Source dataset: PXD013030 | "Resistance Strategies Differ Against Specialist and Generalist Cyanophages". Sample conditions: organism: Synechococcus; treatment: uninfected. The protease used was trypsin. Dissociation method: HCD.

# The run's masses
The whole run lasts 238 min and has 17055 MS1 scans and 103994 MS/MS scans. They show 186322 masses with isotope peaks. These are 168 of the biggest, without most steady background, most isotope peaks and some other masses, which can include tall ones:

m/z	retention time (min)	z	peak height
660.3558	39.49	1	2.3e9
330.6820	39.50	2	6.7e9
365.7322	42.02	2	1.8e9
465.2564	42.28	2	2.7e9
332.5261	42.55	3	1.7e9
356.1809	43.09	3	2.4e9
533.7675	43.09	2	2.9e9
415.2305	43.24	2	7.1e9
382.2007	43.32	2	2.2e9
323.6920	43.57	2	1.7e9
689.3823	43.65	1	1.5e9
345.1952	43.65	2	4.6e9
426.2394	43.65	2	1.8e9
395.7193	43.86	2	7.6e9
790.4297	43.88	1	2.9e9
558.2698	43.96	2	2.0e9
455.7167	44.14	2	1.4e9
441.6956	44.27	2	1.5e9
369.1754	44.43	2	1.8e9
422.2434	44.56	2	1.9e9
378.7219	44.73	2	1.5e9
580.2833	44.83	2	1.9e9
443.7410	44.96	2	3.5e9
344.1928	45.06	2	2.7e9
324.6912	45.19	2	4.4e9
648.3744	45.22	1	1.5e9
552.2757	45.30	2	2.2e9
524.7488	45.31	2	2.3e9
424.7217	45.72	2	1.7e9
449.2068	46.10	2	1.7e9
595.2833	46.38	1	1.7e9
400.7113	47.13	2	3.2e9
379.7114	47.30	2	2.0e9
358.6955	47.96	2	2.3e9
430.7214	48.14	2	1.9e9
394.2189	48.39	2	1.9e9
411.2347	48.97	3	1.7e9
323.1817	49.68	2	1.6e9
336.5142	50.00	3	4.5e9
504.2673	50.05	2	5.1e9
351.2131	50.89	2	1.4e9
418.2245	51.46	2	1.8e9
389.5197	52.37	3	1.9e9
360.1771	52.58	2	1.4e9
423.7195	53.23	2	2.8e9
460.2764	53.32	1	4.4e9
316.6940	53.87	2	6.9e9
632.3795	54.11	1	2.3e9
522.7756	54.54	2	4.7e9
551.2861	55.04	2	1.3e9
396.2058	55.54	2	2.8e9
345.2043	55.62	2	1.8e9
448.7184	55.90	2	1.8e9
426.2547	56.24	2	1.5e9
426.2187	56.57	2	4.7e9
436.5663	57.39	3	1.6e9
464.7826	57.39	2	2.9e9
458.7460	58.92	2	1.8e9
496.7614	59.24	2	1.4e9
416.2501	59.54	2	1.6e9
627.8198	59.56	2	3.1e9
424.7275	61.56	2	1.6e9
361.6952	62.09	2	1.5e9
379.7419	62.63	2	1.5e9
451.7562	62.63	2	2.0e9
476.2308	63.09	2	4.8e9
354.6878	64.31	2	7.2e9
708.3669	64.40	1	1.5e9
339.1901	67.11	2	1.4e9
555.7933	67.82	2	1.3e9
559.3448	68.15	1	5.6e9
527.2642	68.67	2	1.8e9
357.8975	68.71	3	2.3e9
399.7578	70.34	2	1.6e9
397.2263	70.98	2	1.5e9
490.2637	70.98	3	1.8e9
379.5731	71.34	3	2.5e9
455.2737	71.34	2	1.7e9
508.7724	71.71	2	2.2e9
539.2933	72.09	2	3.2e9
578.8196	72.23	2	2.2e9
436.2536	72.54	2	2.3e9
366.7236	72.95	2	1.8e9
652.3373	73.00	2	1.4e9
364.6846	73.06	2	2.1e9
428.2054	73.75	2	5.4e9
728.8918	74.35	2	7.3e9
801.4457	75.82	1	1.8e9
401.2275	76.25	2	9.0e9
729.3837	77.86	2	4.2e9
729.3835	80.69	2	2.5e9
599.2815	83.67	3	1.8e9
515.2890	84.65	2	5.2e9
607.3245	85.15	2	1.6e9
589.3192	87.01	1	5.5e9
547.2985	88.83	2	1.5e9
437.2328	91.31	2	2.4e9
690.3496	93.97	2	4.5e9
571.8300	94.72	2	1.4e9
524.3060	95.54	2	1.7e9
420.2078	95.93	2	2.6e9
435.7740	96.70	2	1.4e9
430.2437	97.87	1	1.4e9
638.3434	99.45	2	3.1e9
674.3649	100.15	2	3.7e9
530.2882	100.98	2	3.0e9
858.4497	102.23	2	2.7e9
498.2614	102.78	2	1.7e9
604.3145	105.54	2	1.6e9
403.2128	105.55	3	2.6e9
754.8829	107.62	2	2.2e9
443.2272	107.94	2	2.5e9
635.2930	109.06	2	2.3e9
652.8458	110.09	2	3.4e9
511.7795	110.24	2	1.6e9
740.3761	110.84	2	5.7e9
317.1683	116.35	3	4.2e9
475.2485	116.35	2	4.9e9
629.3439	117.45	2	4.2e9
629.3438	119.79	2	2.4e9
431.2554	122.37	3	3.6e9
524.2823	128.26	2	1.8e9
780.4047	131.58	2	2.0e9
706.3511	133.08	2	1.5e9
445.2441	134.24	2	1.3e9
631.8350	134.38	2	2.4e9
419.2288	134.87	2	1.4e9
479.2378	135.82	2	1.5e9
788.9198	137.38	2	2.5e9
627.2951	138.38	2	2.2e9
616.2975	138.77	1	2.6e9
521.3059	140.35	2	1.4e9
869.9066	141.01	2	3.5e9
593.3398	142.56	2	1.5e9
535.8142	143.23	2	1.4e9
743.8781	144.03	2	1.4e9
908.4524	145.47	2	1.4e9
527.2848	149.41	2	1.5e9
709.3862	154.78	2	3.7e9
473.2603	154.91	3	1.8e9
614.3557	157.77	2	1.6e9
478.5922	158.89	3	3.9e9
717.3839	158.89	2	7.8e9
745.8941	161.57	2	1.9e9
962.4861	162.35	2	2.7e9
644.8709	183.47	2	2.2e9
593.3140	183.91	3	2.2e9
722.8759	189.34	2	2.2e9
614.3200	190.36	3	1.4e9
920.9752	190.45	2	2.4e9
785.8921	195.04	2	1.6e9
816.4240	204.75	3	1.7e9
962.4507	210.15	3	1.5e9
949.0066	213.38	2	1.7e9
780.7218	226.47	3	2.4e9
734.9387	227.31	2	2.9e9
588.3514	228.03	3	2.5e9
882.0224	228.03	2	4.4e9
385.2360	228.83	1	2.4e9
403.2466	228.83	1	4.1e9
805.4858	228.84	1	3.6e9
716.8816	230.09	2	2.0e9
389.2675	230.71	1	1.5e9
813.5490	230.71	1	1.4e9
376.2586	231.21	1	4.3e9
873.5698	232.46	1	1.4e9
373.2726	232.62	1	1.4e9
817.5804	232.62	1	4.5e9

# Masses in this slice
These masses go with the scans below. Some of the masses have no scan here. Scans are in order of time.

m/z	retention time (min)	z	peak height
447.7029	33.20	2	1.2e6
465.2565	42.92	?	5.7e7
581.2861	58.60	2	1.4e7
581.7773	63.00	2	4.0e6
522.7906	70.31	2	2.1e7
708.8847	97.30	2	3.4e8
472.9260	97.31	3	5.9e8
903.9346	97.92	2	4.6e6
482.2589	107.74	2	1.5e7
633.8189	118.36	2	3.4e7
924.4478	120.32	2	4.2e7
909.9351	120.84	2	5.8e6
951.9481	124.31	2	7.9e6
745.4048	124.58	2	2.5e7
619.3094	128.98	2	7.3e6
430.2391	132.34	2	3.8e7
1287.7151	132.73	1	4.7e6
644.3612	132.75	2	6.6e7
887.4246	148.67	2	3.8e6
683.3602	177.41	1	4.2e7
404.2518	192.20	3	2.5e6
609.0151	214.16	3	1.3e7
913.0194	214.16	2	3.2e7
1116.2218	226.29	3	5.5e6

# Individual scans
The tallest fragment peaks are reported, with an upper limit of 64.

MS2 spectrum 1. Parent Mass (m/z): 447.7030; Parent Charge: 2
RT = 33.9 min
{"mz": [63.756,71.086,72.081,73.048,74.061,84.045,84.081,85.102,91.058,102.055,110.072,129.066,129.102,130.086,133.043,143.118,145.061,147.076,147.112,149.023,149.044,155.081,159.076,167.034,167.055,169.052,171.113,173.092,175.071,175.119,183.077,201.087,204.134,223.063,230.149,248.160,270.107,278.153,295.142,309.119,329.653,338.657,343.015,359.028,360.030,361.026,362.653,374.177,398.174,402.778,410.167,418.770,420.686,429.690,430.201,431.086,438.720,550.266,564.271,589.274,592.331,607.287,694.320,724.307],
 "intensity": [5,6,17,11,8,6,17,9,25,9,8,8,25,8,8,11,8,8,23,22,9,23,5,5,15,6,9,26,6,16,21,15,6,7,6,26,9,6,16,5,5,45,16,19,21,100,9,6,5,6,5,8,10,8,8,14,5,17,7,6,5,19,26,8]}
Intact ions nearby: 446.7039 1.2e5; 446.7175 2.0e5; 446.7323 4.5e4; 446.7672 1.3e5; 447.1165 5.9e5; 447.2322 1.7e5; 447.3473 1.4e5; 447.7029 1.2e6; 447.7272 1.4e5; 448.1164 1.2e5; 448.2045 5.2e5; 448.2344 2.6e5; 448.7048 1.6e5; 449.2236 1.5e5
What each peak is: 74.061 (immonium T), 84.045 (immonium E-18), 84.081 (immonium K-17), 102.055 (a1), 129.102 (y1-18), 130.086 (y1-17), 147.112 (y1), 173.092 (a2), 183.077 (b2-18), 201.087 (b2), 270.107 (b3-18), 278.153 (y2), 295.142 (y6-18^2), 338.657 (y7-18^2), 374.177 (y8-18^2), 550.266 (y5), 589.274 (y6-18), 607.287 (y6), 694.320 (y7)
Sequence: EASGTGNMK [99%]

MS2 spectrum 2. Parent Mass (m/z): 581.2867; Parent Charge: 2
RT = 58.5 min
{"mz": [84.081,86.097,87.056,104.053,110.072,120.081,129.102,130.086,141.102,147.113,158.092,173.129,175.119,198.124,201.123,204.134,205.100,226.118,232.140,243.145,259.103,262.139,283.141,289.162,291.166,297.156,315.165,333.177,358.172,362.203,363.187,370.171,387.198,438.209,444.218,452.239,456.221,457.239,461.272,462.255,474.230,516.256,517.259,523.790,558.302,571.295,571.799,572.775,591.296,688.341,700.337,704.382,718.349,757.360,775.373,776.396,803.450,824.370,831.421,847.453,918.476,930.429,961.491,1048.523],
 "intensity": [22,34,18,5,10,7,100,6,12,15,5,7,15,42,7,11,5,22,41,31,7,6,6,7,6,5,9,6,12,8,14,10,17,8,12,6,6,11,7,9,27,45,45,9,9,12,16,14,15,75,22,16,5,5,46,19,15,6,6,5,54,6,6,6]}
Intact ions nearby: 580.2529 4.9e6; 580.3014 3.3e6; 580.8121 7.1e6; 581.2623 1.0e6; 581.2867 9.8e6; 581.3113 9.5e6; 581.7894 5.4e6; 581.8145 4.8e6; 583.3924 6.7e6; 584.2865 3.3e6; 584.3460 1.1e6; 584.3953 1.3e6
What each peak is: 84.081 (immonium K-17), 87.056 (immonium N), 120.081 (immonium F), 158.092 (y1-17), 175.119 (y1), 232.140 (y2), 259.103 (b3), 370.171 (b4-17), 387.198 (b4), 444.218 (y4), 452.239 (y8^2), 456.221 (b5-18), 474.230 (b5), 572.775 (precursor-17^2), 688.341 (y6), 700.337 (b7-18), 718.349 (b7), 757.360 (y7-18), 775.373 (y7), 930.429 (b9)
Sequence: SGNKSPFPDGR [99%]

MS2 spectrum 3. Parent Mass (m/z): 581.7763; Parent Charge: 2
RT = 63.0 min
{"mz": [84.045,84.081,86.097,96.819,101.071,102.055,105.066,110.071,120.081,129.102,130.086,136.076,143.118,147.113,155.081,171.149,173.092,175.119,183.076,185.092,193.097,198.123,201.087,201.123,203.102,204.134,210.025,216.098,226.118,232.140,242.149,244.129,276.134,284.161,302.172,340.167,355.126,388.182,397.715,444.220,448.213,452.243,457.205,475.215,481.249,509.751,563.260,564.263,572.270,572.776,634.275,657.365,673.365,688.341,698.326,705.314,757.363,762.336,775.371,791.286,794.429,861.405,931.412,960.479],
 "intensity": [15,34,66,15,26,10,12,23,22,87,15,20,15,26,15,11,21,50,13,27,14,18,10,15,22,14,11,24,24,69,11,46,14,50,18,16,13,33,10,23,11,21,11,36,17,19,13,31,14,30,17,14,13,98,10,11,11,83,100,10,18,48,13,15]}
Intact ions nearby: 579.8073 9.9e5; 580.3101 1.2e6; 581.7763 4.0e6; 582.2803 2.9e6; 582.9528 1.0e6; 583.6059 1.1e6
Compared with scan 2, the neutral mass is about 0.98 Da heavier. Shared peaks include scan 2's y1, y2, y4, y6 and y7. Shifted by that mass: scan 2's b4 to 388.182, b5 to 475.215, b9 to 931.412.
What each peak is: 84.081 (immonium K-17), 120.081 (immonium F), 175.119 (y1), 232.140 (y2), 388.182 (b4), 444.220 (y4), 457.205 (b5-18), 475.215 (b5), 509.751 (y9^2), 572.270 (b6), 572.776 (precursor-18^2), 688.341 (y6), 757.363 (y7-18), 775.371 (y7), 931.412 (b9)
Sequence: SGN(+0.98)KSPFPDGR [99%]

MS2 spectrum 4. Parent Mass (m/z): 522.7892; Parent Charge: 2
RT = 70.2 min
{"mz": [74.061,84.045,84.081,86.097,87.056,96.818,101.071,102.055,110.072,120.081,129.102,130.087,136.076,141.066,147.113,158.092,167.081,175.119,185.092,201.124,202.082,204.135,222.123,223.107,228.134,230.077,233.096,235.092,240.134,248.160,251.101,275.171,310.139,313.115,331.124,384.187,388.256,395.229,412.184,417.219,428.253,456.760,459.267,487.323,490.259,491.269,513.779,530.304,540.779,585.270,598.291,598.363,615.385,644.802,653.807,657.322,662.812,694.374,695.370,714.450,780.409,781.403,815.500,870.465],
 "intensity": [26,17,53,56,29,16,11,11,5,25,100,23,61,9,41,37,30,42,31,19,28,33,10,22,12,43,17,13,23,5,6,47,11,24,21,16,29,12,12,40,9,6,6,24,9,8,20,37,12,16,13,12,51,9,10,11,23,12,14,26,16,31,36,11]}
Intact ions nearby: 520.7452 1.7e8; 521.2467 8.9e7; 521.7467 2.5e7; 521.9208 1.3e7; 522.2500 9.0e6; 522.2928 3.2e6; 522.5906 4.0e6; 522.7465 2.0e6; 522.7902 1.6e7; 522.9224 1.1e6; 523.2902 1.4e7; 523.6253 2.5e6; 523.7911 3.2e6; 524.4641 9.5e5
What each peak is: 74.061 (immonium T), 84.045 (immonium Q-17), 84.081 (immonium K-17), 86.097 (immonium L/I), 87.056 (a1), 101.071 (immonium Q), 129.102 (y1-18), 130.087 (y1-17), 147.113 (y1), 202.082 (a2), 204.135 (y2), 230.077 (b2), 275.171 (y3), 313.115 (b3-18), 331.124 (b3), 388.256 (y4), 412.184 (b4-18), 428.253 (internal TVQV), 456.760 (y9-18^2), 487.323 (y5), 513.779 (precursor-18^2), 615.385 (y6), 657.322 (b6), 714.450 (y7), 815.500 (y8)
Sequence: (+57.02)-GDTVQVIAGK [65%] / GD(+57.02)TVQVIAGK [5%]

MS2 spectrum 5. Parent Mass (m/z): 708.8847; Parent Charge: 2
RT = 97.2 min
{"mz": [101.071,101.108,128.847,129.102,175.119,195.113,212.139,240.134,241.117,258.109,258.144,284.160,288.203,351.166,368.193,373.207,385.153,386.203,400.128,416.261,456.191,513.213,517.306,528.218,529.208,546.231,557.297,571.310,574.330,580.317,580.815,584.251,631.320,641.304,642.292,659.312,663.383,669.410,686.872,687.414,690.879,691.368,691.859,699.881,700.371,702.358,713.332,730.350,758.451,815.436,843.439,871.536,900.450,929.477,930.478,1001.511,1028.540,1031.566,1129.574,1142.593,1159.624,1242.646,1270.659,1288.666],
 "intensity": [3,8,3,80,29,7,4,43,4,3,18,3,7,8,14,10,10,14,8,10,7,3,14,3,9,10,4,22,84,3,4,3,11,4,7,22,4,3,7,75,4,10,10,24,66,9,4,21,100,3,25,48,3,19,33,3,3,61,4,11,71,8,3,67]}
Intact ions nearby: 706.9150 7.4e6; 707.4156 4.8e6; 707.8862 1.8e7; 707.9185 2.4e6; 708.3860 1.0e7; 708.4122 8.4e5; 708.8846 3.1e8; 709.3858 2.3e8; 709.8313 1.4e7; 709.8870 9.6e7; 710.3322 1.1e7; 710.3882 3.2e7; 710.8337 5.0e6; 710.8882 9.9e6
What each peak is: 101.071 (immonium Q), 101.108 (a1), 175.119 (y1), 240.134 (b2-18), 241.117 (b2-17), 258.109 (internal EQ), 258.144 (b2), 288.203 (y2), 368.193 (b3-18), 386.203 (b3), 416.261 (y3), 517.306 (y4), 528.218 (b4-18), 529.208 (b4-17), 546.231 (b4), 571.310 (y10-18^2), 574.330 (y5), 580.317 (y10^2), 580.815 (y10^2 iso1), 631.320 (a5), 641.304 (b5-18), 642.292 (b5-17), 659.312 (b5), 669.410 (y6-18), 687.414 (y6), 699.881 (precursor-18^2), 700.371 (precursor-17^2), 702.358 (a6), 713.332 (b6-17), 730.350 (b6), 758.451 (y7), 843.439 (b7), 871.536 (y8), 1001.511 (b9), 1031.566 (y9), 1129.574 (b10), 1142.593 (y10-17), 1159.624 (y10), 1242.646 (b11), 1270.659 (y11-18), 1288.666 (y11)
Sequence: KEQC(+57.02)LALGTQLR [99%]

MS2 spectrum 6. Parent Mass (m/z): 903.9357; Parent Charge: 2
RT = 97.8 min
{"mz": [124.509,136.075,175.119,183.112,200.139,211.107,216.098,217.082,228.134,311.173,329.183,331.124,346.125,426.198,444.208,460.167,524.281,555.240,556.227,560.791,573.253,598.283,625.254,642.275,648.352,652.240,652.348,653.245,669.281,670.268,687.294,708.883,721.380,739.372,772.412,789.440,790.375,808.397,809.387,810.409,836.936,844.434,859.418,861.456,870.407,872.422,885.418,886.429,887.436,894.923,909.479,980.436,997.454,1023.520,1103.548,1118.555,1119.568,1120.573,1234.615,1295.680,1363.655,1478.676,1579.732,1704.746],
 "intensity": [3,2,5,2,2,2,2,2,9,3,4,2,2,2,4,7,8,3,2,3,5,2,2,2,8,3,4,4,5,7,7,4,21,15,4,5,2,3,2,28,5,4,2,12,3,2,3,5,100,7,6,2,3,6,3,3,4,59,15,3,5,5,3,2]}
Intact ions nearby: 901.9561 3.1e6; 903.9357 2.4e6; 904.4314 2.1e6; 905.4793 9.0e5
What each peak is: none
Sequence: unassigned

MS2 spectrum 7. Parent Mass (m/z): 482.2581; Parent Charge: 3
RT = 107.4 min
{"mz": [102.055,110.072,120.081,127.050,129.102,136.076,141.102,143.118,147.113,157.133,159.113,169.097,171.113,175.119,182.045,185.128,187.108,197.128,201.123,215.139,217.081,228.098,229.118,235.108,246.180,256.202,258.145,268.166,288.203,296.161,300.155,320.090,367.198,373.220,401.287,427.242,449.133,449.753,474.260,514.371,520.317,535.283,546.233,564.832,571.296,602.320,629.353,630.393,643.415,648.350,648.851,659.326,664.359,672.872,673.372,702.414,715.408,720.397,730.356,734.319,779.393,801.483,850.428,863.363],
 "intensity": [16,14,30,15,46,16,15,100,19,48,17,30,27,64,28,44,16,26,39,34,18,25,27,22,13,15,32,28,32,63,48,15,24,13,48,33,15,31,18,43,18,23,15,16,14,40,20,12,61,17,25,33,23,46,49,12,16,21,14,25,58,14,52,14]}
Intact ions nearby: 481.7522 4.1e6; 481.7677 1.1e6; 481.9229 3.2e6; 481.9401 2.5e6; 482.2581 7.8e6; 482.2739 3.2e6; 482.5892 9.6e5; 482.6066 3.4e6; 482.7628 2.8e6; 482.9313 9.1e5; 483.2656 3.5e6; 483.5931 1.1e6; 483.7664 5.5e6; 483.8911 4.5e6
What each peak is: 102.055 (immonium E), 175.119 (y1), 258.145 (b2), 288.203 (y2), 546.233 (b4), 602.320 (y5), 659.326 (b5), 715.408 (y6), 730.356 (b6)
Sequence: KEQC(+57.02)LALGT(+27.99)QLR [40%]

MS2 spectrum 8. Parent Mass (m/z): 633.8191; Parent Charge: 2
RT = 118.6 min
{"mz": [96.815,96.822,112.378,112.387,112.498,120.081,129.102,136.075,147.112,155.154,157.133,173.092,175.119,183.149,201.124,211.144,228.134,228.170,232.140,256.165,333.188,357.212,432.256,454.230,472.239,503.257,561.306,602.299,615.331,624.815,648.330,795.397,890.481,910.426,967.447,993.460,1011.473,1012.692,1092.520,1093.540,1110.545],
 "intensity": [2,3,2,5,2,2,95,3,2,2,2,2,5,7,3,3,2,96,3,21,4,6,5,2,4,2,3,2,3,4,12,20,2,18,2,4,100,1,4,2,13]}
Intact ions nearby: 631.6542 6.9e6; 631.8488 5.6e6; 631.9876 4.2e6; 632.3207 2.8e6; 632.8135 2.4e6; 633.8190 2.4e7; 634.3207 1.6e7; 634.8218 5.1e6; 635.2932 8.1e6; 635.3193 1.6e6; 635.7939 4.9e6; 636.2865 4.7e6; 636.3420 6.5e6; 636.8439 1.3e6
What each peak is: 120.081 (immonium F), 129.102 (a1), 175.119 (y1), 201.124 (internal VT), 228.170 (a2), 232.140 (y2), 256.165 (b2), 333.188 (y3), 357.212 (b3), 432.256 (y4), 454.230 (b4-18), 472.239 (b4), 624.815 (precursor-18^2), 648.330 (y6), 795.397 (y7), 910.426 (y8), 993.460 (y9-18), 1011.473 (y9), 1092.520 (b10), 1110.545 (y10)
Sequence: (+57.02)-VVTDFSEVTGR [80%]

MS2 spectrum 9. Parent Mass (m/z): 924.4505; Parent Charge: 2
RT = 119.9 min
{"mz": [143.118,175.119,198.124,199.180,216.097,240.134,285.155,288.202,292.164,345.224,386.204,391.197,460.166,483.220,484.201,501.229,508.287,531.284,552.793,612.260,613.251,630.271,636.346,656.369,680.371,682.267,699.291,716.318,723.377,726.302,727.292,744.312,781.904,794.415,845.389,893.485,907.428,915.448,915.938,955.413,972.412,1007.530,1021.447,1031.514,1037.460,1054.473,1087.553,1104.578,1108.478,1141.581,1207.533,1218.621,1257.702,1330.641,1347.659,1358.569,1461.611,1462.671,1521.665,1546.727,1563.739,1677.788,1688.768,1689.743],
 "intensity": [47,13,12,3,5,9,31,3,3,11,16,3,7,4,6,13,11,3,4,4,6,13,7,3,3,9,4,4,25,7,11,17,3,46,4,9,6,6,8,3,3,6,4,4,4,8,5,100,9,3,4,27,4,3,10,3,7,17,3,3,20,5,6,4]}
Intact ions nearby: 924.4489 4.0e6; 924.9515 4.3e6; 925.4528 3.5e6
What each peak is: 143.118 (a1), 175.119 (y1), 216.097 (internal NT), 285.155 (b2), 288.202 (y2), 345.224 (y3), 386.204 (b3), 460.166 (internal NTDE), 483.220 (b4-18), 484.201 (b4-17), 501.229 (b4), 508.287 (y4), 552.793 (y10^2), 612.260 (b5-18), 613.251 (b5-17), 630.271 (b5), 636.346 (y5), 716.318 (a6), 723.377 (y6), 726.302 (b6-18), 727.292 (b6-17), 744.312 (b6), 794.415 (y7), 893.485 (y8), 915.448 (precursor-18^2), 915.938 (precursor-17^2), 955.413 (b8), 1007.530 (y9), 1037.460 (b9-17), 1054.473 (b9), 1087.553 (y10-17), 1104.578 (y10), 1218.621 (y11), 1330.641 (y12-17), 1347.659 (y12), 1563.739 (y14), 1677.788 (y15)
Sequence: (+57.02)-LNTDENPNVASQYGIR [70%]

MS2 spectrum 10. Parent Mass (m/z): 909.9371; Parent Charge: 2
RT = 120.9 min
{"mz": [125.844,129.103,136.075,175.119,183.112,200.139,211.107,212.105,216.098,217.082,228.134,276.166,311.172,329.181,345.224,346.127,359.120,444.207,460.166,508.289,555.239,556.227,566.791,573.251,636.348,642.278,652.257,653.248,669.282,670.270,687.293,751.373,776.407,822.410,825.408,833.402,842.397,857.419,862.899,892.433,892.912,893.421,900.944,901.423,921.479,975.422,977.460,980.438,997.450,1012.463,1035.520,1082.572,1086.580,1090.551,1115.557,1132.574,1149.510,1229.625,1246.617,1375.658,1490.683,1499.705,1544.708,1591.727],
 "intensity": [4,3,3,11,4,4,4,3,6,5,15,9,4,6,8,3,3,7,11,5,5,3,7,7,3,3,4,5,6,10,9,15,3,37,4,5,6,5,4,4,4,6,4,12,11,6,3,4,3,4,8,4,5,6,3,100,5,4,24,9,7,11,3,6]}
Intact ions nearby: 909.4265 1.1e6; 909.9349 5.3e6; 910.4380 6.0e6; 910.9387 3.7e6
What each peak is: 136.075 (immonium Y), 175.119 (y1), 200.139 (a2), 211.107 (b2-17), 212.105 (internal NP), 216.098 (internal NT), 217.082 (internal TD), 228.134 (b2), 311.172 (b3-18), 329.181 (b3), 345.224 (y3), 359.120 (internal DEN), 444.207 (b4), 460.166 (internal NTDE), 508.289 (y4), 555.239 (b5-18), 556.227 (b5-17), 566.791 (y10^2), 573.251 (b5), 636.348 (y5), 669.282 (b6-18), 670.270 (b6-17), 687.293 (b6), 751.373 (y6), 822.410 (y7), 901.423 (precursor-17^2), 921.479 (y8), 980.438 (b9-17), 997.450 (b9), 1035.520 (y9), 1115.557 (y10-17), 1132.574 (y10), 1246.617 (y11), 1375.658 (y12), 1490.683 (y13), 1591.727 (y14)
Sequence: LNTDENPNVAS(+27.99)QYGIR [90%]

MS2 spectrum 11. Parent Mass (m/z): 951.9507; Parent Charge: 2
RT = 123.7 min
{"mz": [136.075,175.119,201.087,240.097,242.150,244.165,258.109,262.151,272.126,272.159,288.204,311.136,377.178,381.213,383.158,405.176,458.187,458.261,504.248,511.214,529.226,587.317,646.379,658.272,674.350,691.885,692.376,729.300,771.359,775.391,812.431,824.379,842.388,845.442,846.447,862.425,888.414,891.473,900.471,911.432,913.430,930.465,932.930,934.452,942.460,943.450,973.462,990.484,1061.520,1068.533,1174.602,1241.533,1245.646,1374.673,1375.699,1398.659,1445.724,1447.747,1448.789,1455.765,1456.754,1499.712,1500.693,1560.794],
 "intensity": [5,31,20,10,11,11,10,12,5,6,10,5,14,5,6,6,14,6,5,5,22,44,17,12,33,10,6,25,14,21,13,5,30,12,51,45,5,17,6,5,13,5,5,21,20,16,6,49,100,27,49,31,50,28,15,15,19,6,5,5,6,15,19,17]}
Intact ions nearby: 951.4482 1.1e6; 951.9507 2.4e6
What each peak is: 175.119 (y1), 201.087 (b2), 240.097 (internal EQ-18), 258.109 (internal EQ), 272.126 (internal AEA), 377.178 (y3), 458.187 (b4), 511.214 (b5-18), 529.226 (b5), 587.317 (y5), 658.272 (b6), 674.350 (y6), 729.300 (b7), 775.391 (y7), 824.379 (b8-18), 842.388 (b8), 862.425 (y8), 913.430 (b9), 943.450 (precursor-17^2), 973.462 (y9-17), 990.484 (y9), 1061.520 (y10), 1174.602 (y11), 1245.646 (y12), 1374.673 (y13), 1445.724 (y14)
Sequence: AEEQAEALAQSTSPLSDR [90%]

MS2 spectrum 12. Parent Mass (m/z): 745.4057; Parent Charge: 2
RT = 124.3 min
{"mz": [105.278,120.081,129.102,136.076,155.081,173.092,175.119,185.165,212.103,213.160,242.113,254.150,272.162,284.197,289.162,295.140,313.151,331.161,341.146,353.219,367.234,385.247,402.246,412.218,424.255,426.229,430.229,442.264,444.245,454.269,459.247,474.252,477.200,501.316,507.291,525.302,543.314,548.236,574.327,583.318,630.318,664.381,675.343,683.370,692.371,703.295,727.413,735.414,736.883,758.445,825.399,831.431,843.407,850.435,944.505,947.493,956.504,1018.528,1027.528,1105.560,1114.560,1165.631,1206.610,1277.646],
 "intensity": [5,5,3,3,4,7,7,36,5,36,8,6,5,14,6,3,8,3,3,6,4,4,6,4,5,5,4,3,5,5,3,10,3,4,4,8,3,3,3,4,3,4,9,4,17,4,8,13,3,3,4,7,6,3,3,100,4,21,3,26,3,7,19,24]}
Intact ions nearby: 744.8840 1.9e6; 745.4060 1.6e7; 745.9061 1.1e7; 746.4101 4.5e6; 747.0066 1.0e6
What each peak is: 136.076 (immonium Y), 155.081 (internal AT-18), 173.092 (internal AT), 175.119 (y1), 185.165 (a2), 213.160 (b2), 254.150 (internal VAT-18), 272.162 (internal VAT), 284.197 (b3), 289.162 (y2), 331.161 (internal ATSA), 367.234 (b4-18), 385.247 (b4), 402.246 (y3), 454.269 (b5-18), 474.252 (y8^2), 501.316 (y4), 525.302 (b6-18), 543.314 (b6), 630.318 (y12-18^2), 664.381 (y5), 735.414 (y6), 736.883 (precursor-17^2), 850.435 (y7), 947.493 (y8), 1018.528 (y9), 1105.560 (y10), 1206.610 (y11), 1277.646 (y12)
Sequence: LVATSAPDAYVINR [99%]

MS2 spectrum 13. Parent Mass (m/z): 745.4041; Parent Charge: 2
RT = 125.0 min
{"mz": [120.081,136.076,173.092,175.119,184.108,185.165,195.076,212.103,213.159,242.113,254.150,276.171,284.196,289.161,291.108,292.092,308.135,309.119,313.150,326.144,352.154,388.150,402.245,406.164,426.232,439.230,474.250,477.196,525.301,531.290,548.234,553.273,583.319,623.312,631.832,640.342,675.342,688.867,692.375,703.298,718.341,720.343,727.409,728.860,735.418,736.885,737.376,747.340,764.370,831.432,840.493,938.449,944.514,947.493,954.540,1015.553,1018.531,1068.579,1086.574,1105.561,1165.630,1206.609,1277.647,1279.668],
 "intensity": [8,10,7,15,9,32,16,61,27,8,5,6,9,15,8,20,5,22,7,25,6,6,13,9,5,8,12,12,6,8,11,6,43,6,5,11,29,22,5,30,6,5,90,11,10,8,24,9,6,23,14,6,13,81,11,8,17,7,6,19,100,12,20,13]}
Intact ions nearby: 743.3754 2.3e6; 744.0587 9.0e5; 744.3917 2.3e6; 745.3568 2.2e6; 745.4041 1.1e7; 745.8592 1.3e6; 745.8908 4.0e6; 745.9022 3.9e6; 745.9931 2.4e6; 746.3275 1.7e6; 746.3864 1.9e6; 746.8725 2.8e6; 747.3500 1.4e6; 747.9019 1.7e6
The same precursor as scan 12. Shared peaks include that scan's y3, y6, y8, y8^2, y9, y10, y11 and y12.
What each peak is: 136.076 (immonium Y), 175.119 (y1), 185.165 (a2), 213.159 (b2), 284.196 (b3), 289.161 (y2), 402.245 (y3), 474.250 (y8^2), 525.301 (b6-18), 688.867 (y13^2), 735.418 (y6), 736.885 (precursor-17^2), 737.376 (b8-18), 947.493 (y8), 1018.531 (y9), 1105.561 (y10), 1206.609 (y11), 1277.647 (y12)
Sequence: LVATSAPDAYVINR [99%]

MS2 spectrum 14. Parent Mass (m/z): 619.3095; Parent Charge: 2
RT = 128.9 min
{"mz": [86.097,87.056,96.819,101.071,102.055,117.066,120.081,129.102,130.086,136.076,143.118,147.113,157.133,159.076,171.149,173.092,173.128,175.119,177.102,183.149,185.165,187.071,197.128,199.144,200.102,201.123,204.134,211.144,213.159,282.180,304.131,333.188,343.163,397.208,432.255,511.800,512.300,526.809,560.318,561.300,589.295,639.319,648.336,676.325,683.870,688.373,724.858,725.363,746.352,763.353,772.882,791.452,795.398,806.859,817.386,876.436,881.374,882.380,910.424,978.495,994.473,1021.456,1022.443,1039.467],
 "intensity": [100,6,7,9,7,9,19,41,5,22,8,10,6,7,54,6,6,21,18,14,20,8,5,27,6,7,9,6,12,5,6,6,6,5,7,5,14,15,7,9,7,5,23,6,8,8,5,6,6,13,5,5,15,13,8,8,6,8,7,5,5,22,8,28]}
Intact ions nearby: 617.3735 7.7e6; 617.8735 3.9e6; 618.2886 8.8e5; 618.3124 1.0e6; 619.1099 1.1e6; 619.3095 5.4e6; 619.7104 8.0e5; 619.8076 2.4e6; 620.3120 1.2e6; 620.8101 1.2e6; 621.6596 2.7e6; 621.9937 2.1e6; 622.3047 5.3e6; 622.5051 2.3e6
What each peak is: 102.055 (immonium E), 120.081 (immonium F), 171.149 (a2), 175.119 (y1), 199.144 (b2), 333.188 (y3), 432.255 (y4), 561.300 (y5), 648.336 (y6), 795.398 (y7), 910.424 (y8), 1021.456 (y9-18), 1022.443 (y9-17), 1039.467 (y9)
Sequence: VVT(+27.99)DFSEVTGR [90%]

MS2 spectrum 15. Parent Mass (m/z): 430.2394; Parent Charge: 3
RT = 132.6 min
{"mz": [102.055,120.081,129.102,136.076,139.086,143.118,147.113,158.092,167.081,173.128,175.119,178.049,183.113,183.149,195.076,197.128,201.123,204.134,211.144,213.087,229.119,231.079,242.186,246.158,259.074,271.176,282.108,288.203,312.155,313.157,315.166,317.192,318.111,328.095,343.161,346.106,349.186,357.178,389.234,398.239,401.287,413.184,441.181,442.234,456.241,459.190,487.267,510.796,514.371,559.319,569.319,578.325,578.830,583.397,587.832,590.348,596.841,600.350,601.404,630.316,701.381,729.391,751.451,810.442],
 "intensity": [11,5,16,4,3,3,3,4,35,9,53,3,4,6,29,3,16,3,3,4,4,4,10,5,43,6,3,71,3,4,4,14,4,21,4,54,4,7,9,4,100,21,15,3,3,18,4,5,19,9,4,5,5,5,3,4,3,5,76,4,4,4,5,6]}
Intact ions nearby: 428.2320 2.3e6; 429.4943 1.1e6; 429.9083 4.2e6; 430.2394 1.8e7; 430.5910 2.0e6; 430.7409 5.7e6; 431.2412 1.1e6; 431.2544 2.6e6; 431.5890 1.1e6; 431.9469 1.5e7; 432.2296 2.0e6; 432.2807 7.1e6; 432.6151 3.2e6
What each peak is: none
Sequence: unassigned

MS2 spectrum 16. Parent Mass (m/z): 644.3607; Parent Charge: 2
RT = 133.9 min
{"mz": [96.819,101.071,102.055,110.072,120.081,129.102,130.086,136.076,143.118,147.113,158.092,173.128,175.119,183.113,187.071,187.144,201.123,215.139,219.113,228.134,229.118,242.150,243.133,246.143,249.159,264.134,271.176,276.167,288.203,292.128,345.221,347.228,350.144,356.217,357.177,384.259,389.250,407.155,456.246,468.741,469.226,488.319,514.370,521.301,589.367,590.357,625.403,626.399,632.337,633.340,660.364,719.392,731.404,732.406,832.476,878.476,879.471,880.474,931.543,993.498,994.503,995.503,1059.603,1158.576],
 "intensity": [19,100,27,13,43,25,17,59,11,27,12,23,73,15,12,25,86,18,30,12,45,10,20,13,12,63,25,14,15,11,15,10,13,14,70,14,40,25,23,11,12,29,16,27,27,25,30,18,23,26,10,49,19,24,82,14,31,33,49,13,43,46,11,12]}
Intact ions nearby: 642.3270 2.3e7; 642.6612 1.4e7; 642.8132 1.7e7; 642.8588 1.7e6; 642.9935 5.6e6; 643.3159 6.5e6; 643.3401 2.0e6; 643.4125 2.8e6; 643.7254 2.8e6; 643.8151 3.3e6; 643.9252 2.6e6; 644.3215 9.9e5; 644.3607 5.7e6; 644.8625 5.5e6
What each peak is: 101.071 (immonium Q), 102.055 (immonium E), 129.102 (y1-18), 130.086 (y1-17), 147.113 (y1), 201.123 (a2), 229.118 (b2), 347.228 (y3), 357.177 (b3), 456.246 (b4), 521.301 (y10-18^2), 719.392 (y7), 832.476 (y8), 931.543 (y9), 1059.603 (y10)
Sequence: DLQVIEATATVK [99%]

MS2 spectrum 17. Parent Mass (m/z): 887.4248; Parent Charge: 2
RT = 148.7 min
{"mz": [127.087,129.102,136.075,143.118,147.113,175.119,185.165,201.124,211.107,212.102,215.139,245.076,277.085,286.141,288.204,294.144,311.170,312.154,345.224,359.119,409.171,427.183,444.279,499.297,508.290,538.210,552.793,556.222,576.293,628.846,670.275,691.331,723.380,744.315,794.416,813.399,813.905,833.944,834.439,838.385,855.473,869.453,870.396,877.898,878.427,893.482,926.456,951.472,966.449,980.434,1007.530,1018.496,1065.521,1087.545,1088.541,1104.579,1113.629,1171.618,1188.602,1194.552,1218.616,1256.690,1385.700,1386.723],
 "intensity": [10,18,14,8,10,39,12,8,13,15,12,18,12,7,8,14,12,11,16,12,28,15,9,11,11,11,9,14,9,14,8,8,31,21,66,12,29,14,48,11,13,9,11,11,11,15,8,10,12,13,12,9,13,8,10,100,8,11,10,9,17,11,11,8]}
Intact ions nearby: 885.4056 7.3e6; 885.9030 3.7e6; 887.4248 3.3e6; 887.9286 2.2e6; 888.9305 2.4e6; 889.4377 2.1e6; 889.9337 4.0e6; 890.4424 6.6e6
Relative to scan 10, the neutral mass is about 45.02 Da lighter. Shared peaks include that scan's y1, y3 and y4.
What each peak is: 136.075 (immonium Y), 175.119 (y1), 211.107 (b2), 212.102 (internal NP), 245.076 (internal DE), 288.204 (y2), 294.144 (b3-18), 311.170 (internal PNV), 312.154 (b3), 345.224 (y3), 359.119 (internal DEN), 409.171 (b4-18), 427.183 (b4), 508.290 (y4), 538.210 (b5-18), 552.793 (y10^2), 556.222 (b5), 670.275 (b6), 723.380 (y6), 794.416 (y7), 878.427 (precursor-18^2), 893.482 (y8), 980.434 (b9), 1007.530 (y9), 1087.545 (y10-17), 1088.541 (y10-17 iso1), 1104.579 (y10), 1218.616 (y11)
Sequence: LN(-17.03)TDENPNVASQYGIR [75%]

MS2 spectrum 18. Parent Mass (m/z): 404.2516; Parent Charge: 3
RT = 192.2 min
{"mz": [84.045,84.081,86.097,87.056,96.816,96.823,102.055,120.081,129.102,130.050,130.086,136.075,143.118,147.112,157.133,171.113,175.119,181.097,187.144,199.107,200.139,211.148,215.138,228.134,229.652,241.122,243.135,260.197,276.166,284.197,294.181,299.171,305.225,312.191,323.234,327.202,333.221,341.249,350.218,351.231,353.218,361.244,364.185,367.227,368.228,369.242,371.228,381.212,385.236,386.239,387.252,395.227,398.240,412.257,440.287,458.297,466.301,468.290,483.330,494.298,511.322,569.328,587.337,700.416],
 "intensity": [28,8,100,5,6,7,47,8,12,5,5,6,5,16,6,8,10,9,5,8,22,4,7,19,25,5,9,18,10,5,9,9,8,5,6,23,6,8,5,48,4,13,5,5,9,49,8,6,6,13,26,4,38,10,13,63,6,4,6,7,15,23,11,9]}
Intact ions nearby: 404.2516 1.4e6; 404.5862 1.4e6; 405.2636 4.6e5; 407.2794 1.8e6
What each peak is: 84.045 (immonium E-18), 84.081 (immonium K-17), 86.097 (immonium L/I), 87.056 (a1), 102.055 (immonium E), 129.102 (y1-18), 130.086 (y1-17), 143.118 (internal VA-28), 147.112 (y1), 171.113 (internal VA), 181.097 (internal PT-18), 187.144 (internal TL-28), 199.107 (internal PT), 200.139 (a2), 215.138 (internal TL), 228.134 (b2), 229.652 (y4^2), 243.135 (internal LE), 260.197 (y2), 284.197 (internal LVA), 294.181 (internal PTL-18), 312.191 (internal PTL), 327.202 (b3), 361.244 (y3), 381.212 (b4-17), 398.240 (b4), 440.287 (y4-18), 458.297 (y4), 483.330 (a5), 494.298 (b5-17), 511.322 (b5), 569.328 (y5-18), 587.337 (y5), 700.416 (y6)
Sequence: NLVALLEPTLK [99%]

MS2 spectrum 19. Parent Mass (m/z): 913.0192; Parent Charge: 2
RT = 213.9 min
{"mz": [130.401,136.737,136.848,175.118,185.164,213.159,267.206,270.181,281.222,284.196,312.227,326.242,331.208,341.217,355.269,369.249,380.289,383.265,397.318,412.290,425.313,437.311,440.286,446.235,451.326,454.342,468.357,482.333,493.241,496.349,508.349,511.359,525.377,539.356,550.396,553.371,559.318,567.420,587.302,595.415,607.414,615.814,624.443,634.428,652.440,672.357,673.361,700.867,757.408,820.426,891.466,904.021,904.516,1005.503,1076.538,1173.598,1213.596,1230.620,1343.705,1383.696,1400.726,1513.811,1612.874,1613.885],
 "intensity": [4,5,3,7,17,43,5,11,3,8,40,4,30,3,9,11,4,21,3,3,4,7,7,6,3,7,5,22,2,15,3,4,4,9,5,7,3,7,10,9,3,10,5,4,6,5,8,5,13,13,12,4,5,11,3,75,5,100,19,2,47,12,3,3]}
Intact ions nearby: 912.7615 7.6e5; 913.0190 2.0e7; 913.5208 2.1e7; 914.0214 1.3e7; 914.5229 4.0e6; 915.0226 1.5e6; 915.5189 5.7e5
What each peak is: 175.118 (y1), 185.164 (a2), 213.159 (b2), 270.181 (internal VLG), 284.196 (internal LGL), 312.227 (b3), 331.208 (y3), 341.217 (internal LGLG), 369.249 (internal VVLG), 383.265 (internal VLGL), 397.318 (a4), 425.313 (b4), 446.235 (y4), 482.333 (b5), 559.318 (y5), 567.420 (a6), 587.302 (y11^2), 595.415 (b6), 615.814 (y12^2), 624.443 (a7), 634.428 (b7-18), 652.440 (b7), 672.357 (y13^2), 673.361 (y6), 700.867 (y14^2), 757.408 (y15^2), 820.426 (y7), 891.466 (y8), 904.021 (precursor-18^2), 904.516 (precursor-18^2 iso1), 1005.503 (y9), 1076.538 (y10), 1173.598 (y11), 1213.596 (y12-17), 1230.620 (y12), 1343.705 (y13), 1383.696 (y14-17), 1400.726 (y14), 1513.811 (y15), 1612.874 (y16), 1613.885 (y16 iso1)
Sequence: LVVLGLGPANAFNLDGVR [99%]

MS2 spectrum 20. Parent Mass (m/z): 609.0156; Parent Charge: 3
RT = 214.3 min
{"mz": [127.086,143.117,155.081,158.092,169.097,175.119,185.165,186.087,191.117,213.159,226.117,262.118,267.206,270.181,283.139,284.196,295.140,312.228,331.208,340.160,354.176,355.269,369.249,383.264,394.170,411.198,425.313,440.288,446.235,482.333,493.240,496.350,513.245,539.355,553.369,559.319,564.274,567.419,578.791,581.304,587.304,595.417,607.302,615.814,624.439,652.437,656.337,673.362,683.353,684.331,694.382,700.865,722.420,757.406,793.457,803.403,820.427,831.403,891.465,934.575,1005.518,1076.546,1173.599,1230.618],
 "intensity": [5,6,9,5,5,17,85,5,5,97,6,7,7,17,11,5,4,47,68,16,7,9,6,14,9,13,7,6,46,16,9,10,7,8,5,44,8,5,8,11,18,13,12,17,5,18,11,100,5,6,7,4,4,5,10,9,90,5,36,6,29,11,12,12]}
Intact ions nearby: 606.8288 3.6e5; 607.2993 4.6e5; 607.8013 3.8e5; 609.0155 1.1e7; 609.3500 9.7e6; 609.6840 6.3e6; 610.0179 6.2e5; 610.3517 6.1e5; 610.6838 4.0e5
The same neutral mass as scan 19, at another charge and at about the same time. The peaks in common include scan 19's y9, y10, y11, y11^2, y12, y12^2, y14^2 and y15^2.
What each peak is: 127.086 (internal GP-28), 155.081 (internal GP), 158.092 (y1-17), 169.097 (internal PA), 175.119 (y1), 185.165 (a2), 186.087 (internal AN), 213.159 (b2), 226.117 (internal GPA), 262.118 (internal FN), 270.181 (internal VLG), 283.139 (internal PAN), 284.196 (internal LGL), 312.228 (b3), 331.208 (y3), 340.160 (internal GPAN), 354.176 (internal PANA), 369.249 (internal VVLG), 383.264 (internal VLGL), 425.313 (b4), 446.235 (y4), 482.333 (b5), 559.319 (y5), 567.419 (a6), 578.791 (y11-17^2), 587.304 (y11^2), 595.417 (b6), 607.302 (y12-17^2), 615.814 (y12^2), 624.439 (a7), 652.437 (b7), 656.337 (y6-17), 673.362 (y6), 700.865 (y14^2), 757.406 (y15^2), 803.403 (y7-17), 820.427 (y7), 891.465 (y8), 934.575 (b10), 1005.518 (y9), 1076.546 (y10), 1173.599 (y11), 1230.618 (y12)
Sequence: LVVLGLGPANAFNLDGVR [99%]

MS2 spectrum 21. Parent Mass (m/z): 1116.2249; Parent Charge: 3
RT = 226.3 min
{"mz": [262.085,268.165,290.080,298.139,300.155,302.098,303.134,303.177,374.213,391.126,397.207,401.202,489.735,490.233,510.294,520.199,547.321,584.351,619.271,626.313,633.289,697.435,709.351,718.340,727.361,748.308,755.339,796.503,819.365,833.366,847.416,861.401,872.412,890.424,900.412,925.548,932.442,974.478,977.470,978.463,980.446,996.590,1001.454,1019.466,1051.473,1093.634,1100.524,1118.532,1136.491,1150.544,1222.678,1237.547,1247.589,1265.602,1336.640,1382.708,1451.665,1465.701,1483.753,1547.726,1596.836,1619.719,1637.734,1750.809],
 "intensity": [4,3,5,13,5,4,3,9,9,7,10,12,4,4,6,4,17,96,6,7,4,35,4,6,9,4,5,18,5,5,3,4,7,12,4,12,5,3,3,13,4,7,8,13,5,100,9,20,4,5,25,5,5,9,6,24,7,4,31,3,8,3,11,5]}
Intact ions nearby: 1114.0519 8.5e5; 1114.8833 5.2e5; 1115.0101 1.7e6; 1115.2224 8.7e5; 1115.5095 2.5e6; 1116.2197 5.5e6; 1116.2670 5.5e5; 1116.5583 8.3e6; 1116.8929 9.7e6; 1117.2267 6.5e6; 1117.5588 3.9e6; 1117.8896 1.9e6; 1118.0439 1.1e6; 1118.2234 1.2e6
What each peak is: 262.085 (internal TC(+57.02)), 268.165 (b3-18), 290.080 (internal C(+57.02)E), 298.139 (internal EPA), 300.155 (internal GEL), 302.098 (internal DGE), 303.177 (y2), 374.213 (y3), 391.126 (internal TC(+57.02)E), 397.207 (internal PAEV), 401.202 (b4), 510.294 (internal PAEVL), 547.321 (y10^2), 584.351 (y5), 619.271 (internal PQTYE), 626.313 (b6), 697.435 (y6), 709.351 (b7-18), 718.340 (internal PQTYEV), 727.361 (b7), 796.503 (y7), 872.412 (b8-18), 890.424 (b8), 925.548 (y8), 996.590 (y9), 1001.454 (b9-18), 1019.466 (b9), 1093.634 (y10), 1100.524 (b10-18), 1118.532 (b10), 1222.678 (y11), 1247.589 (b11-18), 1265.602 (b11), 1336.640 (b12), 1382.708 (y12), 1451.665 (b13), 1483.753 (y13), 1596.836 (y14), 1619.719 (b15-18), 1637.734 (b15), 1750.809 (b16)
Sequence: VSVDPQTYEVFADGELLTC(+57.02)EPAEVLPLAQR [99%]

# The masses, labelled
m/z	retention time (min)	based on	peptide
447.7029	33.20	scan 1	EASGTGNMK
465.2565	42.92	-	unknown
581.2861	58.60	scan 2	SGNKSPFPDGR
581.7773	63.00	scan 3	SGN(+0.98)KSPFPDGR
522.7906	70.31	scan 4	(+57.02)-GDTVQVIAGK (uncertain)
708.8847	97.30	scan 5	KEQC(+57.02)LALGTQLR
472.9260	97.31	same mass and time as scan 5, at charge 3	KEQC(+57.02)LALGTQLR
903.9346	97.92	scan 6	unknown
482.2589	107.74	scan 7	KEQC(+57.02)LALGT(+27.99)QLR (only a guess)
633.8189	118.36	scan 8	(+57.02)-VVTDFSEVTGR (uncertain)
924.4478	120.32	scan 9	(+57.02)-LNTDENPNVASQYGIR (uncertain)
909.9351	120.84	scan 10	LNTDENPNVAS(+27.99)QYGIR
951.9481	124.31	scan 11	AEEQAEALAQSTSPLSDR
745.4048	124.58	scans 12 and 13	LVATSAPDAYVINR
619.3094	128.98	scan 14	VVT(+27.99)DFSEVTGR
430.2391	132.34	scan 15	unknown
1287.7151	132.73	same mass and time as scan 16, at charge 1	DLQVIEATATVK
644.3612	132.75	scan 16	DLQVIEATATVK
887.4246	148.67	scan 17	LN(-17.03)TDENPNVASQYGIR (uncertain)
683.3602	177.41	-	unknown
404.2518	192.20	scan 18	NLVALLEPTLK
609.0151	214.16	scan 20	LVVLGLGPANAFNLDGVR
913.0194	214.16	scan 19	LVVLGLGPANAFNLDGVR
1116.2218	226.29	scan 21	VSVDPQTYEVFADGELLTC(+57.02)EPAEVLPLAQR